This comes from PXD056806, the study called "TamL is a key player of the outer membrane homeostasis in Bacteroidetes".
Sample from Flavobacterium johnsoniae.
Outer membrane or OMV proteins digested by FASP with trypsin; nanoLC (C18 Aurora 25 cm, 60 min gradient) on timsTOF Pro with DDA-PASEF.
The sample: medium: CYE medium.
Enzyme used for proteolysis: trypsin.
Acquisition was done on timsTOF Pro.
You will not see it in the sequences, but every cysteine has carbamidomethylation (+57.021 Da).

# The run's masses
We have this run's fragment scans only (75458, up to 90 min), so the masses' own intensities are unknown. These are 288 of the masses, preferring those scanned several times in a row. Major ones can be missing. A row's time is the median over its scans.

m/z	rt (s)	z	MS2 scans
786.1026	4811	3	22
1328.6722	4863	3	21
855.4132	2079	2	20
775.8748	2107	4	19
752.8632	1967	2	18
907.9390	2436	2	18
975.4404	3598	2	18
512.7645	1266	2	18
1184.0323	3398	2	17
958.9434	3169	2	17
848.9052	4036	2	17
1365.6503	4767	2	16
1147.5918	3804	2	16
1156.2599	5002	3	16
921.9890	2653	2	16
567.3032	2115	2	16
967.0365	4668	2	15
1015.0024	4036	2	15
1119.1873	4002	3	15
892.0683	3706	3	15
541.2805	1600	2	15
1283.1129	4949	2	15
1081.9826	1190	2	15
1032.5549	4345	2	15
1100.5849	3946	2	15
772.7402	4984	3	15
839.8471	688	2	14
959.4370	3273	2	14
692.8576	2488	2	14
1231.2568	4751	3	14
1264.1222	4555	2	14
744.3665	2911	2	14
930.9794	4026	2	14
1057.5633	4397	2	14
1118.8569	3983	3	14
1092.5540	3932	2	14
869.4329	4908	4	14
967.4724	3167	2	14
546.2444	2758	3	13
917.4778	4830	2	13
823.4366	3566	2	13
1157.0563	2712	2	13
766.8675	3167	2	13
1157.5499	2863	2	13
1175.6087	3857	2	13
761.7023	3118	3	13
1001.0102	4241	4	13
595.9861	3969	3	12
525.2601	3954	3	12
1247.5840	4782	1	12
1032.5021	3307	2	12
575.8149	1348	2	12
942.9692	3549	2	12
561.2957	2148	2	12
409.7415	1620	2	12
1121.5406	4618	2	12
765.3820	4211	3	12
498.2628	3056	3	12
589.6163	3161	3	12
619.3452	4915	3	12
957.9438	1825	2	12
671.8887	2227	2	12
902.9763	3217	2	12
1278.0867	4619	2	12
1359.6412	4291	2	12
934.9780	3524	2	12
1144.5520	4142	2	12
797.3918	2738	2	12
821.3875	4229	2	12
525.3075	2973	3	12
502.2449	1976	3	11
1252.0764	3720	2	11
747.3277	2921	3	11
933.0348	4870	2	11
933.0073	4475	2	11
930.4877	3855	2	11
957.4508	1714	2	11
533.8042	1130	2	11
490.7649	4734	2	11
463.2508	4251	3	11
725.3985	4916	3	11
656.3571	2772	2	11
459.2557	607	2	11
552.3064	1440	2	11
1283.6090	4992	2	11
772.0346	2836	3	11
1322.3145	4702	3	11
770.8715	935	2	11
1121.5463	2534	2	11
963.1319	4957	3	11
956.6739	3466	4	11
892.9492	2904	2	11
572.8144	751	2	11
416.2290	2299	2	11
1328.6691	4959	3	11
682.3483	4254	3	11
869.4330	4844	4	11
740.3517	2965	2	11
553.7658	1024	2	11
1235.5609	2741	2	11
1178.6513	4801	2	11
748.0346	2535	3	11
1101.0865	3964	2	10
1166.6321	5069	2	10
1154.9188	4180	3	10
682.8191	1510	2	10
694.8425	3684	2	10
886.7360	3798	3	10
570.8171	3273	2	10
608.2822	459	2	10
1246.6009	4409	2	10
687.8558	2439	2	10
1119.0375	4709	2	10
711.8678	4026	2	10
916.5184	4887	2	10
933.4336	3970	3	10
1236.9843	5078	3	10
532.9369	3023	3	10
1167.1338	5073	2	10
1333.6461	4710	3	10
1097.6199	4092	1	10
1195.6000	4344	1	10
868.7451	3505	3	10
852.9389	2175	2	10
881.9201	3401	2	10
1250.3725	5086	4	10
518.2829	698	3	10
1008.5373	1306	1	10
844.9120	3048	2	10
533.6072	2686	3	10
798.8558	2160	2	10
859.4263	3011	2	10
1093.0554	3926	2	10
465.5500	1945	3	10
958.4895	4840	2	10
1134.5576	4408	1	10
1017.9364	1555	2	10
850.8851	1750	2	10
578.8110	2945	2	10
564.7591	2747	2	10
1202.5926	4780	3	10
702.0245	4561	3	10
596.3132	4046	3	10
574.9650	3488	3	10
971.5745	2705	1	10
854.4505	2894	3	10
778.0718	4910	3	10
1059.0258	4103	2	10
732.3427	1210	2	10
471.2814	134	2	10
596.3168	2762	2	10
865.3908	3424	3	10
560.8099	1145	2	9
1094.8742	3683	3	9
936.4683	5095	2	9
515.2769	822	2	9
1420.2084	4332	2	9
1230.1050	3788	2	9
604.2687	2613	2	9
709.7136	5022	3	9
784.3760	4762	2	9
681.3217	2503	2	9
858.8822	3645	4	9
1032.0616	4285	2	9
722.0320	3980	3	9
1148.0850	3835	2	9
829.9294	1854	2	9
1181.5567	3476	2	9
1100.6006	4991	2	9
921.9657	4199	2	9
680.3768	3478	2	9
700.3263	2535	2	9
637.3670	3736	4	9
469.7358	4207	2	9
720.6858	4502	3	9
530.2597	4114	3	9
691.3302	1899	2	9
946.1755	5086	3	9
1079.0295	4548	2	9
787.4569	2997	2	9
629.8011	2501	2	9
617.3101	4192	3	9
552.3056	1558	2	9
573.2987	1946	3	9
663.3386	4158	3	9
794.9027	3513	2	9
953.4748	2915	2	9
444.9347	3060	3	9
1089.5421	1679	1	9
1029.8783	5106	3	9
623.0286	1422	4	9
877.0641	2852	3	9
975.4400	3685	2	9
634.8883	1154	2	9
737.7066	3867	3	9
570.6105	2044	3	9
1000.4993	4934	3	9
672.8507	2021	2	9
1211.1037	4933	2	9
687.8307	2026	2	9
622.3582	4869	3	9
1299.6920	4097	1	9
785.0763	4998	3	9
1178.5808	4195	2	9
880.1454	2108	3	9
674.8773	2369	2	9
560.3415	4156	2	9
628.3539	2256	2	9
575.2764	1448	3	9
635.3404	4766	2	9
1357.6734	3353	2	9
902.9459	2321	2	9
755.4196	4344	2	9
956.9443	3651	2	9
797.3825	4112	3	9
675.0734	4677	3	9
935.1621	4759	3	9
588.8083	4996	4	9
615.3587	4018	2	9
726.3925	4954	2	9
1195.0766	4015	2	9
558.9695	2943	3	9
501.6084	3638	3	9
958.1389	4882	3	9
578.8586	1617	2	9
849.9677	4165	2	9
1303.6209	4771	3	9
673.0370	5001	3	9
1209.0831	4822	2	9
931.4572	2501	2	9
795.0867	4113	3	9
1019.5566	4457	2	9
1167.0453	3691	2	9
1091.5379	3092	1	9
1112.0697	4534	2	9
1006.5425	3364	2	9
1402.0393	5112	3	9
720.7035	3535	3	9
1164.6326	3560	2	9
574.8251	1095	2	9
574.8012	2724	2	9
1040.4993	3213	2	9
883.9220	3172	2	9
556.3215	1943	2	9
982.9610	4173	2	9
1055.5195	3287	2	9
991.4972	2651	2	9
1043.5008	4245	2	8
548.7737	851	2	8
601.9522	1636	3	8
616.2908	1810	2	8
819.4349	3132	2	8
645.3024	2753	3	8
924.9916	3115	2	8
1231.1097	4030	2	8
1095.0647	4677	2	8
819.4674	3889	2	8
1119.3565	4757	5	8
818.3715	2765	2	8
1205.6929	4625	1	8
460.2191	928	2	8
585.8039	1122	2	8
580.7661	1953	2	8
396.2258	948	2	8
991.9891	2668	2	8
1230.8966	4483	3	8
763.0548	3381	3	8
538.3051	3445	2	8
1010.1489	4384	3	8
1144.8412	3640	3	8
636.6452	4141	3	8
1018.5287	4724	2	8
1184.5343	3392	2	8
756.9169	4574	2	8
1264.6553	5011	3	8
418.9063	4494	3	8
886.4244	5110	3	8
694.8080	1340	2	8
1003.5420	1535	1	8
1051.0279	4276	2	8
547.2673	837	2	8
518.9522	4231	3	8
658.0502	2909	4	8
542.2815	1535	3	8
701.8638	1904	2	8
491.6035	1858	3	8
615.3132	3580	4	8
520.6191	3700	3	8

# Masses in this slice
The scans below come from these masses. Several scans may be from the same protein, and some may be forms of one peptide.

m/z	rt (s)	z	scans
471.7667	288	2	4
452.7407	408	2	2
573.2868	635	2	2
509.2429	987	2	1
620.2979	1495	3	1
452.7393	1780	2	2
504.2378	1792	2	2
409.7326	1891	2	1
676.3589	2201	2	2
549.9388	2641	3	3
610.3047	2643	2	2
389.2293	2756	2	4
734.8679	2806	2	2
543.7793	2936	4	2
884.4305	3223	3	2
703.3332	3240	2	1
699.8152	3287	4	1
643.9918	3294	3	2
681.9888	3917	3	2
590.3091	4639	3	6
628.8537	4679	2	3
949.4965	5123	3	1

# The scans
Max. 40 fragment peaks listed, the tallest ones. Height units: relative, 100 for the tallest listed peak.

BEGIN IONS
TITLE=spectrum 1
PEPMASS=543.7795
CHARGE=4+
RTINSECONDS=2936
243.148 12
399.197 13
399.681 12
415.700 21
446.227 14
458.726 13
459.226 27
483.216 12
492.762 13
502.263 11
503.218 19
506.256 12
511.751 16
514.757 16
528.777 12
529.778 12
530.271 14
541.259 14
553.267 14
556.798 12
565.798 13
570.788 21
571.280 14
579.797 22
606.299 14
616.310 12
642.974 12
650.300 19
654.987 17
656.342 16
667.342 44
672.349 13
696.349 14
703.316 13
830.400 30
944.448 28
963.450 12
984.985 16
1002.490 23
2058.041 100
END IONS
Top candidate: LPADKQQEFLTAYYDKNK (toss-up)
Marked peaks: 667.342 is y5, 830.400 is y6, 415.700 is y6^2+, 1002.490 is y8, 696.349 is y11^2+

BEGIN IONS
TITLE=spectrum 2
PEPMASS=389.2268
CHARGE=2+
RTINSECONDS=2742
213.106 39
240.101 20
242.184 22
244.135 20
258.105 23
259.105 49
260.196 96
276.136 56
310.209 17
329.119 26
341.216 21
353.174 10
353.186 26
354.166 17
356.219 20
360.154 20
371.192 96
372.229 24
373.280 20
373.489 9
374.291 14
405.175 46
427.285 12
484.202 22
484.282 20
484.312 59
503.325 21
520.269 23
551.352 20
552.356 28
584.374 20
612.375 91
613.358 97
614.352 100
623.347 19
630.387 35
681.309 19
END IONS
Top candidate: unknown

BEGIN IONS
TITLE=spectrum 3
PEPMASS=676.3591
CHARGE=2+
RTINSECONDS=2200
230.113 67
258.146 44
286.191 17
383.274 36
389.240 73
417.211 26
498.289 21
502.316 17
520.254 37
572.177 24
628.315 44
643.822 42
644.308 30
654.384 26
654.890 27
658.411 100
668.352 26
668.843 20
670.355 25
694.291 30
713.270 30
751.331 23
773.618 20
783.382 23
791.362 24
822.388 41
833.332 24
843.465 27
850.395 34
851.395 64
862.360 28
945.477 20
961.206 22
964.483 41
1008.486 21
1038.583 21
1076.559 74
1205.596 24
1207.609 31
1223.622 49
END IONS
Top candidate: unidentified

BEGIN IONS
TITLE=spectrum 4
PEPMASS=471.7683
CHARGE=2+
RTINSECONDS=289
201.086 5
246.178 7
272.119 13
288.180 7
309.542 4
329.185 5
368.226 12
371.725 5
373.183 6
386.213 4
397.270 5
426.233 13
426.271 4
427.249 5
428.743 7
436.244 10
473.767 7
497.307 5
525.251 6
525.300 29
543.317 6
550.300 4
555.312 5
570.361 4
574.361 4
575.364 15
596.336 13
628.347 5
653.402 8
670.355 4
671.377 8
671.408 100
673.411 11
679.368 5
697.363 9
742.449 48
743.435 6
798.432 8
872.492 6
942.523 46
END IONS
Top candidate: AEAPKAEVK (likely)
Marked peaks: 246.178 is y2, 574.361 is y5, 671.408 is y6, 742.449 is y7, 371.725 is y7^2+, 436.244 is y8^2+, 201.086 is b2, 272.119 is b3, 697.363 is b7, 653.402 is y6-H2O, 427.249 is y8-H2O^2+, 550.300 is b6-H2O, 942.523 is parent, 368.226 is int APKA, 426.233 is int EAPK, 525.300 is int PKAEV

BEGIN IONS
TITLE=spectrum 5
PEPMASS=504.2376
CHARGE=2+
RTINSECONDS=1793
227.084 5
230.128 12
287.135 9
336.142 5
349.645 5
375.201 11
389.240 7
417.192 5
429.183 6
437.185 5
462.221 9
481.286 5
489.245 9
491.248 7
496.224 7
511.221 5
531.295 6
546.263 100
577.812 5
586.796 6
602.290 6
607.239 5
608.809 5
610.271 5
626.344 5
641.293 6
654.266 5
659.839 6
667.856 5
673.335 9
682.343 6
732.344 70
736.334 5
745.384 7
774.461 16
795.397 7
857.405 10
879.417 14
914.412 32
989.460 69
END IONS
Top candidate: QFWGNAER (near certain)
Marked peaks: 375.201 is y3, 489.245 is y4, 546.263 is y5, 732.344 is y6, 879.417 is y7, 462.221 is b3, 287.135 is y2-NH3

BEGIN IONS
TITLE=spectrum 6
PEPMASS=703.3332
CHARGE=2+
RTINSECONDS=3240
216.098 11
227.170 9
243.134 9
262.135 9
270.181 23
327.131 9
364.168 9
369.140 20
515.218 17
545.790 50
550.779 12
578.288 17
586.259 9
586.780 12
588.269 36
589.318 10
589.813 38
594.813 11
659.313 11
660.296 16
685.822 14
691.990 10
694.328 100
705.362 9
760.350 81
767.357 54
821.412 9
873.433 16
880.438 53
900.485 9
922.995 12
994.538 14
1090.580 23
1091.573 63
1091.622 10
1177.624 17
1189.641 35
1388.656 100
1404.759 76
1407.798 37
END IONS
Top candidate: QQEFLTAYYDK (near certain)
Marked peaks: 262.135 is y2, 588.269 is y4, 659.313 is y5, 760.350 is y6, 873.433 is y7, 369.140 is b3-NH3, 515.218 is b4-H2O, 694.328 is parent-H2O^2+

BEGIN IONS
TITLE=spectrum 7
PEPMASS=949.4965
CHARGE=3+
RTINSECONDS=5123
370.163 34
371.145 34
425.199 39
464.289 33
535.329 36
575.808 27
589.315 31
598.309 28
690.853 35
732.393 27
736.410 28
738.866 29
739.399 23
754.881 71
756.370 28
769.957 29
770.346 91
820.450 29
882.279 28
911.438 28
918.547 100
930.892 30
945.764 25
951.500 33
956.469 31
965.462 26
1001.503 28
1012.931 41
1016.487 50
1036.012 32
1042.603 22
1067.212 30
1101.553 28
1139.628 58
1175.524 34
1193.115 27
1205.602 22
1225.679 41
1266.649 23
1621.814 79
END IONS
Top candidate: THLMDATPLTLGQEISGYAAQLAFGLK (very likely)
Marked peaks: 464.289 is y4, 535.329 is y5, 918.547 is y9, 1225.679 is y12, 770.346 is b7, 754.881 is b14^2+, 1621.814 is b15, 1036.012 is b20^2+, 425.199 is b8-H2O^2+, 956.469 is b18-NH3^2+

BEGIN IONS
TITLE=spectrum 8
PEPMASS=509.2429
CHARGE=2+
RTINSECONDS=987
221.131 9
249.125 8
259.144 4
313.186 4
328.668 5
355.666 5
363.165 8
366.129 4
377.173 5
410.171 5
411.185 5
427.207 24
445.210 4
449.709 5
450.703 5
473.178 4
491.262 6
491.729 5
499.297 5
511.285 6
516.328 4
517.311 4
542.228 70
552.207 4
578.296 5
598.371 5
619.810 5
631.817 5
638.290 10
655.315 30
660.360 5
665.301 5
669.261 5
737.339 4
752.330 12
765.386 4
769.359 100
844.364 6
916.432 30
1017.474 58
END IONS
Top candidate: TFNIDHDR (near certain)
Marked peaks: 427.207 is y3, 542.228 is y4, 655.315 is y5, 769.359 is y6, 916.432 is y7, 249.125 is b2, 363.165 is b3, 410.171 is y3-NH3, 638.290 is y5-NH3, 752.330 is y6-NH3, 449.709 is y7-H2O^2+, 355.666 is b6-H2O^2+, 221.131 is a2, 1017.474 is parent

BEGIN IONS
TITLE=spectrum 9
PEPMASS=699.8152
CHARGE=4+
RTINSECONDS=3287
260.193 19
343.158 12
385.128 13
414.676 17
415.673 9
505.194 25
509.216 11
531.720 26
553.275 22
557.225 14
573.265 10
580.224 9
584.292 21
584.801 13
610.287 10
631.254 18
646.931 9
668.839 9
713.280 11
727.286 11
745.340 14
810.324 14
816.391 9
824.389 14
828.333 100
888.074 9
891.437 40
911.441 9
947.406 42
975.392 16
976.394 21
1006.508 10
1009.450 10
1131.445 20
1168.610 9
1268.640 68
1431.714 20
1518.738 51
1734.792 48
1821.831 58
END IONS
Top candidate: TNIHSCDFSSESYTYISEGDKDLK (very likely)
Marked peaks: 260.193 is y2, 891.437 is y8, 584.292 is y10^2+, 1268.640 is y11, 1431.714 is y12, 1518.738 is y13, 824.389 is y14^2+, 1734.792 is y15, 1821.831 is y16, 553.275 is b5, 828.333 is b7, 414.676 is b7^2+, 975.392 is b8, 531.720 is b9^2+, 810.324 is b7-H2O, 1131.445 is b10-H2O, 631.254 is b11-NH3^2+, 947.406 is a8, 385.128 is int HSC

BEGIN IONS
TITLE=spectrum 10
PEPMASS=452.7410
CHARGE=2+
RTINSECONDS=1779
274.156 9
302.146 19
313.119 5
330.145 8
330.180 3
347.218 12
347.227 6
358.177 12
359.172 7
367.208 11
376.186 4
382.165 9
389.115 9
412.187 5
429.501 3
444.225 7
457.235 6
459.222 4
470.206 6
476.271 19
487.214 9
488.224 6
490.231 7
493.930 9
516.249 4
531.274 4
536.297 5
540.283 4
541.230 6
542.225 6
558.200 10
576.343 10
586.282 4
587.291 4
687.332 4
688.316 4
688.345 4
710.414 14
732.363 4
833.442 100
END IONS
Top candidate: no peptide assigned

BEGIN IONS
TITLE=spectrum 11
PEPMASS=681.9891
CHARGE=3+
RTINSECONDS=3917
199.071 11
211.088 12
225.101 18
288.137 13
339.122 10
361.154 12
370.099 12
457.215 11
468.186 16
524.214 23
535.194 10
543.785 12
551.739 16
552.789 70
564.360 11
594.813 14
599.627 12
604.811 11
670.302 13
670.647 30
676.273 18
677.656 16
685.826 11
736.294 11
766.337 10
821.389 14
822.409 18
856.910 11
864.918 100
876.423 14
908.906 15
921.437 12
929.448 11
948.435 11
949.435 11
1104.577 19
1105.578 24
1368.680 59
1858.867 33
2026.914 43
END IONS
Top candidate: WESCIYTPEAERDFLK (very likely)
Marked peaks: 1104.577 is y9, 552.789 is y9^2+, 1368.680 is y11, 821.389 is y13^2+, 864.918 is y14^2+, 929.448 is y15^2+, 676.273 is b5, 949.435 is b15^2+, 543.785 is y9-H2O^2+, 288.137 is a2, 361.154 is int SCI, 524.214 is int SCIY, 1105.578 is y9 isotope

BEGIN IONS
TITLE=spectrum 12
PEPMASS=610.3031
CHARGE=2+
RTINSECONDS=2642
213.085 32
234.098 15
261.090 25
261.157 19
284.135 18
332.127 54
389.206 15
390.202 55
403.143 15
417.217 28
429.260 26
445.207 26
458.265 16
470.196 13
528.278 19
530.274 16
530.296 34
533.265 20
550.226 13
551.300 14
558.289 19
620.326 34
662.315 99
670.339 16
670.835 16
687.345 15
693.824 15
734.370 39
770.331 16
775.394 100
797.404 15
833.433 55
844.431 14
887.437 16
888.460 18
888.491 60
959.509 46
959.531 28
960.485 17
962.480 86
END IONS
Top candidate: MEAILEASEAR (near certain)
Marked peaks: 533.265 is y5, 662.315 is y6, 775.394 is y7, 888.491 is y8, 959.509 is y9, 261.090 is b2, 332.127 is b3, 445.207 is b4, 558.289 is b5, 687.345 is b6, 417.217 is a4, 530.296 is a5

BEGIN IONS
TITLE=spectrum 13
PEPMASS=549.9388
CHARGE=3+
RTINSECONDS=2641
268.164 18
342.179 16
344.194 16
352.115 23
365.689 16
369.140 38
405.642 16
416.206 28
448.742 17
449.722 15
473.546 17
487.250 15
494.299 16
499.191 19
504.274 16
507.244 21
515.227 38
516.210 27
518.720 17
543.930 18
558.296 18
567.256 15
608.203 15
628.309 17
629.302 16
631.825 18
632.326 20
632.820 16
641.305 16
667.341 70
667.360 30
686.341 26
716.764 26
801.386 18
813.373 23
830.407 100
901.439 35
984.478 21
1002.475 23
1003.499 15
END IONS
Compared with scan 6, this peptide measures about 242.14 Da heavier. Moved by the same mass: that scan's y2 to 504.274 (y4 here), y4 to 830.407 (y6 here), y5 to 901.439 (y7 here), y6 to 1002.475 (y8 here).
Top candidate: QQEFLTAYYDKNK (near certain)
Marked peaks: 504.274 is y4, 667.341 is y5, 830.407 is y6, 901.439 is y7, 1002.475 is y8, 558.296 is y9^2+, 631.825 is y10^2+, 487.250 is y4-NH3, 813.373 is y6-NH3, 984.478 is y8-H2O, 369.140 is b3-NH3, 515.227 is b4-H2O, 516.210 is b4-NH3, 628.309 is b5-H2O, 629.302 is b5-NH3, 801.386 is b7-NH3, 543.930 is parent-H2O^3+, 632.326 is y10^2+ isotope

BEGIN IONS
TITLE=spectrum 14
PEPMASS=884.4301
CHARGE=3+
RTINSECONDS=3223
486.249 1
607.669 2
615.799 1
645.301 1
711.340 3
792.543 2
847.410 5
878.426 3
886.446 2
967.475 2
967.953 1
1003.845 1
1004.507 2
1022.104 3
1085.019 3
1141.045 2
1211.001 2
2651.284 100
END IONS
Top candidate: IEKDTMGEVQVPADKYWGAQTER (toss-up)
Marked peaks: 847.410 is y7, 711.340 is y12^2+, 967.475 is y17^2+, 1141.045 is y20^2+, 486.249 is b4, 615.799 is b11^2+, 878.426 is parent-H2O^3+, 2651.284 is parent

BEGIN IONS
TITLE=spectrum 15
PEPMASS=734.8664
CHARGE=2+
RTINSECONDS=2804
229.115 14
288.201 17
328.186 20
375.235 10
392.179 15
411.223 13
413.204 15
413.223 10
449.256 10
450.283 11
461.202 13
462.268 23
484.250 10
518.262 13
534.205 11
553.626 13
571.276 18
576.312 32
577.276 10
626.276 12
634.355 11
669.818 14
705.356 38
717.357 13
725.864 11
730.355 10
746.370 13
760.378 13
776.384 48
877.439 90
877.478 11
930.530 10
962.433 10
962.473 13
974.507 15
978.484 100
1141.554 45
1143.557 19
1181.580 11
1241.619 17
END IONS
Top candidate: LDVYTTAENSSLR (near certain)
Marked peaks: 288.201 is y2, 375.235 is y3, 462.268 is y4, 576.312 is y5, 705.356 is y6, 776.384 is y7, 877.439 is y8, 978.484 is y9, 1141.554 is y10, 571.276 is y10^2+, 229.115 is b2, 328.186 is b3, 669.818 is y12-NH3^2+, 746.370 is b7-H2O, 725.864 is parent-H2O^2+

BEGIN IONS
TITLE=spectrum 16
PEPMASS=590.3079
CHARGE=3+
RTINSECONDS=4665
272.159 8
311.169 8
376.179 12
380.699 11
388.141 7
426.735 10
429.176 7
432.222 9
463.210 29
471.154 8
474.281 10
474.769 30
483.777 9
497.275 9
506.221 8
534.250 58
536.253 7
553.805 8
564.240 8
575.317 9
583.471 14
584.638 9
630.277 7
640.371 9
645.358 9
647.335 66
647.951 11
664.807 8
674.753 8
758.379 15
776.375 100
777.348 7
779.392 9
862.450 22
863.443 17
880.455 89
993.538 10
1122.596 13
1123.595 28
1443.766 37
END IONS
Top candidate: YTILM(ox)NKLQDSAVEK (toss-up)
Marked peaks: 776.375 is y7, 880.455 is b7, 993.538 is b8, 497.275 is b8^2+, 758.379 is y7-H2O, 862.450 is b7-H2O, 863.443 is b7-NH3, 432.222 is b7-NH3^2+, 584.638 is parent-NH3^3+

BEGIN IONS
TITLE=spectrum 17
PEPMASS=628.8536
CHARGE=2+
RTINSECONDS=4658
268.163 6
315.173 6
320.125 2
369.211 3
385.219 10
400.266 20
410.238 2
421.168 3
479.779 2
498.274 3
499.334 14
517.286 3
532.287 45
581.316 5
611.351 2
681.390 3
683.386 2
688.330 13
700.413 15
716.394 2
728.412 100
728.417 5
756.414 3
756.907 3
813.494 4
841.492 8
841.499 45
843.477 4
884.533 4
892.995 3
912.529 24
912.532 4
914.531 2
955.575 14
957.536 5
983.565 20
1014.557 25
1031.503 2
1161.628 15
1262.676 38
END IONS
Top candidate: no confident match
A peptide near this m/z would explain some peaks: RLDFPVLAAPAVTFGDITEVPKR/4 at m/z 628.85, with 385.219 is b3, 400.266 is y3, 499.334 is y4, 532.287 is b4, 728.412 is b6, 841.492 is b7, 912.532 is b8, 957.536 is y8, 983.565 is b9, 1014.557 is y9, 1161.628 is y10, 1262.676 is y11

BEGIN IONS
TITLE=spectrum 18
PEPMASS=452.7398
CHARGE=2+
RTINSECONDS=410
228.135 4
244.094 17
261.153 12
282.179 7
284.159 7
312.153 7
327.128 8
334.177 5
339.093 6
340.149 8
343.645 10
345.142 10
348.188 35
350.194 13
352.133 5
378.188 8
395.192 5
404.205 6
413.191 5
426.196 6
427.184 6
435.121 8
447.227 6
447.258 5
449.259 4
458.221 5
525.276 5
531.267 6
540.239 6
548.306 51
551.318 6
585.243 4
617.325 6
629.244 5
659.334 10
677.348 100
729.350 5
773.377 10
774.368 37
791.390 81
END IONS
Top candidate: INETVSNK (near certain)
Marked peaks: 261.153 is y2, 348.188 is y3, 447.258 is y4, 548.306 is y5, 677.348 is y6, 791.390 is y7, 228.135 is b2, 458.221 is b4, 659.334 is y6-H2O, 773.377 is y7-H2O, 774.368 is y7-NH3, 340.149 is b3-NH3, 244.094 is int NE, 327.128 is int NET-H2O, 345.142 is int NET

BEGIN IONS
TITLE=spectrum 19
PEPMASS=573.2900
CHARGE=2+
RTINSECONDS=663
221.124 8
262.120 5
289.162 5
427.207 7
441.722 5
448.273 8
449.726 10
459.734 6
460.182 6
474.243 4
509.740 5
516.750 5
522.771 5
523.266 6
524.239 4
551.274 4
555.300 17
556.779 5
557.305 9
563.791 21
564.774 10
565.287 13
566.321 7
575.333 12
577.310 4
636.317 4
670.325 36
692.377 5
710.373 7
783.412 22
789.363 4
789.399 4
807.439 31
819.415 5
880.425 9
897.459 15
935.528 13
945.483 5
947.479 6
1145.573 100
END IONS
Relative to scan 8, the neutral mass is about 128.09 Da heavier. Shifted by that mass: scan 8's y3 to 555.300 (y4 here), y4 to 670.325 (y5 here), y5 to 783.412 (y6 here), y6 to 897.459 (y7 here).
Top candidate: TFNIDHDRK (near certain)
Marked peaks: 555.300 is y4, 670.325 is y5, 783.412 is y6, 897.459 is y7, 522.771 is y8^2+, 880.425 is y7-NH3, 564.774 is parent-NH3^2+, 1145.573 is parent

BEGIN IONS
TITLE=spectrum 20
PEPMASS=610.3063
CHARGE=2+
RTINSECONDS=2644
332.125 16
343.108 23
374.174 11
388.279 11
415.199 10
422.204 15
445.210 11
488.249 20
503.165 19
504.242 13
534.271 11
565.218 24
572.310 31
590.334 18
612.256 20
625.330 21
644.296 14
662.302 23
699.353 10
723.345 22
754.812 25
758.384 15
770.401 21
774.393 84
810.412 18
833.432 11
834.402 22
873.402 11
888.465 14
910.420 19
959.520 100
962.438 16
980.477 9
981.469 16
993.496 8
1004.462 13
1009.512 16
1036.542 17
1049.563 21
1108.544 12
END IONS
The same precursor as scan 12 and at about the same time. Shared peaks include that scan's b3, b4, y6 and y9.
Top candidate: MEAILEASEAR (near certain)
Marked peaks: 662.302 is y6, 888.465 is y8, 959.520 is y9, 332.125 is b3, 445.210 is b4, 758.384 is b7, 644.296 is y6-H2O

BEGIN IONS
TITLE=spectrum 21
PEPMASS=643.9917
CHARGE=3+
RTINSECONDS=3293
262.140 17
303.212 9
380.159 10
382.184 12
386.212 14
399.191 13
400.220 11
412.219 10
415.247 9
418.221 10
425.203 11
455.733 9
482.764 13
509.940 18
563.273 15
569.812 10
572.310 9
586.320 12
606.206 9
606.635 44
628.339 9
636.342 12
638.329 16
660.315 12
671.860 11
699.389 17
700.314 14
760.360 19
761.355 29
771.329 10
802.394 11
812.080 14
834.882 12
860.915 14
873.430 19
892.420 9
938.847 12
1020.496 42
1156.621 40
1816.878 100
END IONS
Compared with scan 6, this peptide measures about 524.30 Da heavier. Recurring here: scan 6's y2, y6 and y7.
Top candidate: LPADKQQEFLTAYYDK (near certain)
Marked peaks: 262.140 is y2, 425.203 is y3, 760.360 is y6, 873.430 is y7, 1020.496 is y8, 1816.878 is y15, 455.733 is b8^2+, 636.342 is b11^2+, 671.860 is b12^2+, 892.420 is b15^2+, 412.219 is int PADK

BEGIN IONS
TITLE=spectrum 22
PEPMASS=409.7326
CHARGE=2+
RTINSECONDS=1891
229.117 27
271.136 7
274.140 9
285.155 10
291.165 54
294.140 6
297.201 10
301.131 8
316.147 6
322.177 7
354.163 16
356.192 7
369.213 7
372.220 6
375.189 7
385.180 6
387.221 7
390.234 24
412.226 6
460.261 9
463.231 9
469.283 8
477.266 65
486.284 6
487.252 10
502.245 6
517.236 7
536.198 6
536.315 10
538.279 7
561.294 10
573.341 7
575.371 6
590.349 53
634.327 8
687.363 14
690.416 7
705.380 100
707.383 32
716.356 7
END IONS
Top candidate: IDLSVSGK (near certain)
Marked peaks: 291.165 is y3, 390.234 is y4, 477.266 is y5, 590.349 is y6, 705.380 is y7, 229.117 is b2, 274.140 is y3-NH3, 372.220 is y4-H2O, 687.363 is y7-H2O, 387.221 is int LSVS

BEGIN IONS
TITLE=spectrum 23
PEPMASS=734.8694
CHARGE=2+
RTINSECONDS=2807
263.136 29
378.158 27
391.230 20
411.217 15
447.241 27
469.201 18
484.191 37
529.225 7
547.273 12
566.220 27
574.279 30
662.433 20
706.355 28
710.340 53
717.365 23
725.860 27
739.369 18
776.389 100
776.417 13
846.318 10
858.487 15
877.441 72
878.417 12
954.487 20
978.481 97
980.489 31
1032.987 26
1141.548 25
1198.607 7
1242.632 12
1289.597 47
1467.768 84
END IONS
The same precursor as scan 15 and at about the same time. Shared peaks include scan 15's y7, y8, y9 and y10.
Top candidate: LDVYTTAENSSLR (very likely)
Marked peaks: 776.389 is y7, 877.441 is y8, 978.481 is y9, 1141.548 is y10, 574.279 is b5-H2O, 725.860 is parent-H2O^2+

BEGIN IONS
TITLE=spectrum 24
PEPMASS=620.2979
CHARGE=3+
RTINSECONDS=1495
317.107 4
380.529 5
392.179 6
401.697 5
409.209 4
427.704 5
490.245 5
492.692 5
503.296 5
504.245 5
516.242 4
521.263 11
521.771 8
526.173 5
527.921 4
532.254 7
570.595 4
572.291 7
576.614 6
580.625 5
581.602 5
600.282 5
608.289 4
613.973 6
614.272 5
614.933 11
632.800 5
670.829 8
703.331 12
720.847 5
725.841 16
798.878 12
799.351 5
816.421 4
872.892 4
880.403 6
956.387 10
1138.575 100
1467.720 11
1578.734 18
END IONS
Top candidate: VYEQSNPPQLYHNNR (near certain)
Marked peaks: 703.331 is y5, 816.421 is y6, 521.263 is y8^2+, 1138.575 is y9, 1467.720 is y12, 798.878 is y13^2+, 880.403 is y14^2+, 392.179 is b3, 725.841 is y12-NH3^2+, 1578.734 is y13-H2O

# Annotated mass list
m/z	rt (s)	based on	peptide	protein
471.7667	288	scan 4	AEAPKAEVK (uncertain)	Dihydrolipoyllysine-residue succinyltransferase component of 2-oxoglutarate dehydrogenase complex (A5FKI1), if the peptide is right
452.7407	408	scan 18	INETVSNK	Candidate beta-glycosidase Glycoside hydrolase family 30 (A5FJM1)
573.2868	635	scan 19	TFNIDHDRK	Candidate beta-glycosidase Glycoside hydrolase family 30 (A5FJM1)
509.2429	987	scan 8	TFNIDHDR	Candidate beta-glycosidase Glycoside hydrolase family 30 (A5FJM1)
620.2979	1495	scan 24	VYEQSNPPQLYHNNR	Hydrophobic/amphiphilic exporter-1, HAE1 family/multidrug efflux pump (A0A1M5SLD0)
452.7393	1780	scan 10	unassigned	-
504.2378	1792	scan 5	QFWGNAER	Candidate beta-glycosidase Glycoside hydrolase family 30 (A5FJM1)
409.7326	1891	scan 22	IDLSVSGK	Candidate beta-glycosidase Glycoside hydrolase family 30 (A5FJM1)
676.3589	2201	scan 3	unassigned	-
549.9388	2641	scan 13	QQEFLTAYYDKNK	Candidate beta-glycosidase Glycoside hydrolase family 30 (A5FJM1)
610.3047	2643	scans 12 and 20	MEAILEASEAR	Hydrophobic/amphiphilic exporter-1, HAE1 family/multidrug efflux pump (A0A1M5SLD0)
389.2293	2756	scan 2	unassigned	-
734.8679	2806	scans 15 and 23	LDVYTTAENSSLR	Candidate beta-glycosidase Glycoside hydrolase family 30 (A5FJM1)
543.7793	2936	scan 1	LPADKQQEFLTAYYDKNK (uncertain)	Candidate beta-glycosidase Glycoside hydrolase family 30 (A5FJM1), if the peptide is right
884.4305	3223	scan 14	IEKDTMGEVQVPADKYWGAQTER (uncertain)	fumC, if the peptide is right
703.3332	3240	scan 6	QQEFLTAYYDK	Candidate beta-glycosidase Glycoside hydrolase family 30 (A5FJM1)
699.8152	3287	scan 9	TNIHSCDFSSESYTYISEGDKDLK	Candidate beta-glycosidase Glycoside hydrolase family 30 (A5FJM1)
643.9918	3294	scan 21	LPADKQQEFLTAYYDK	Candidate beta-glycosidase Glycoside hydrolase family 30 (A5FJM1)
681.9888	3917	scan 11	WESCIYTPEAERDFLK	Candidate beta-glycosidase Glycoside hydrolase family 30 (A5FJM1)
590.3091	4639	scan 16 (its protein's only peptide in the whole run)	YTILM(ox)NKLQDSAVEK (uncertain)	DUF4365 domain-containing protein (A0A1M5QSM7), if the peptide is right (rests on one peptide)
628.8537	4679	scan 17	unassigned	-
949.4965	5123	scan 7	THLMDATPLTLGQEISGYAAQLAFGLK	fumC

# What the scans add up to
- Scans 5, 6, 8, 9, 11, 13, 15, 18, 19, 21, 22 and 23: 11 peptides of Candidate beta-glycosidase Glycoside hydrolase family 30 (Fjoh_1563, A5FJM1). These scans cover residues 30-37, 39-51, 100-117, 126-158, 241-256, 350-357 and 429-436 of its 487 residues. Scan 1 may belong here too.
- Scans 12, 20 and 24: 2 peptides of Hydrophobic/amphiphilic exporter-1, HAE1 family/multidrug efflux pump (SAMN05444388_11042, A0A1M5SLD0). These scans cover residues 788-802 and 942-952 of its 1032 residues.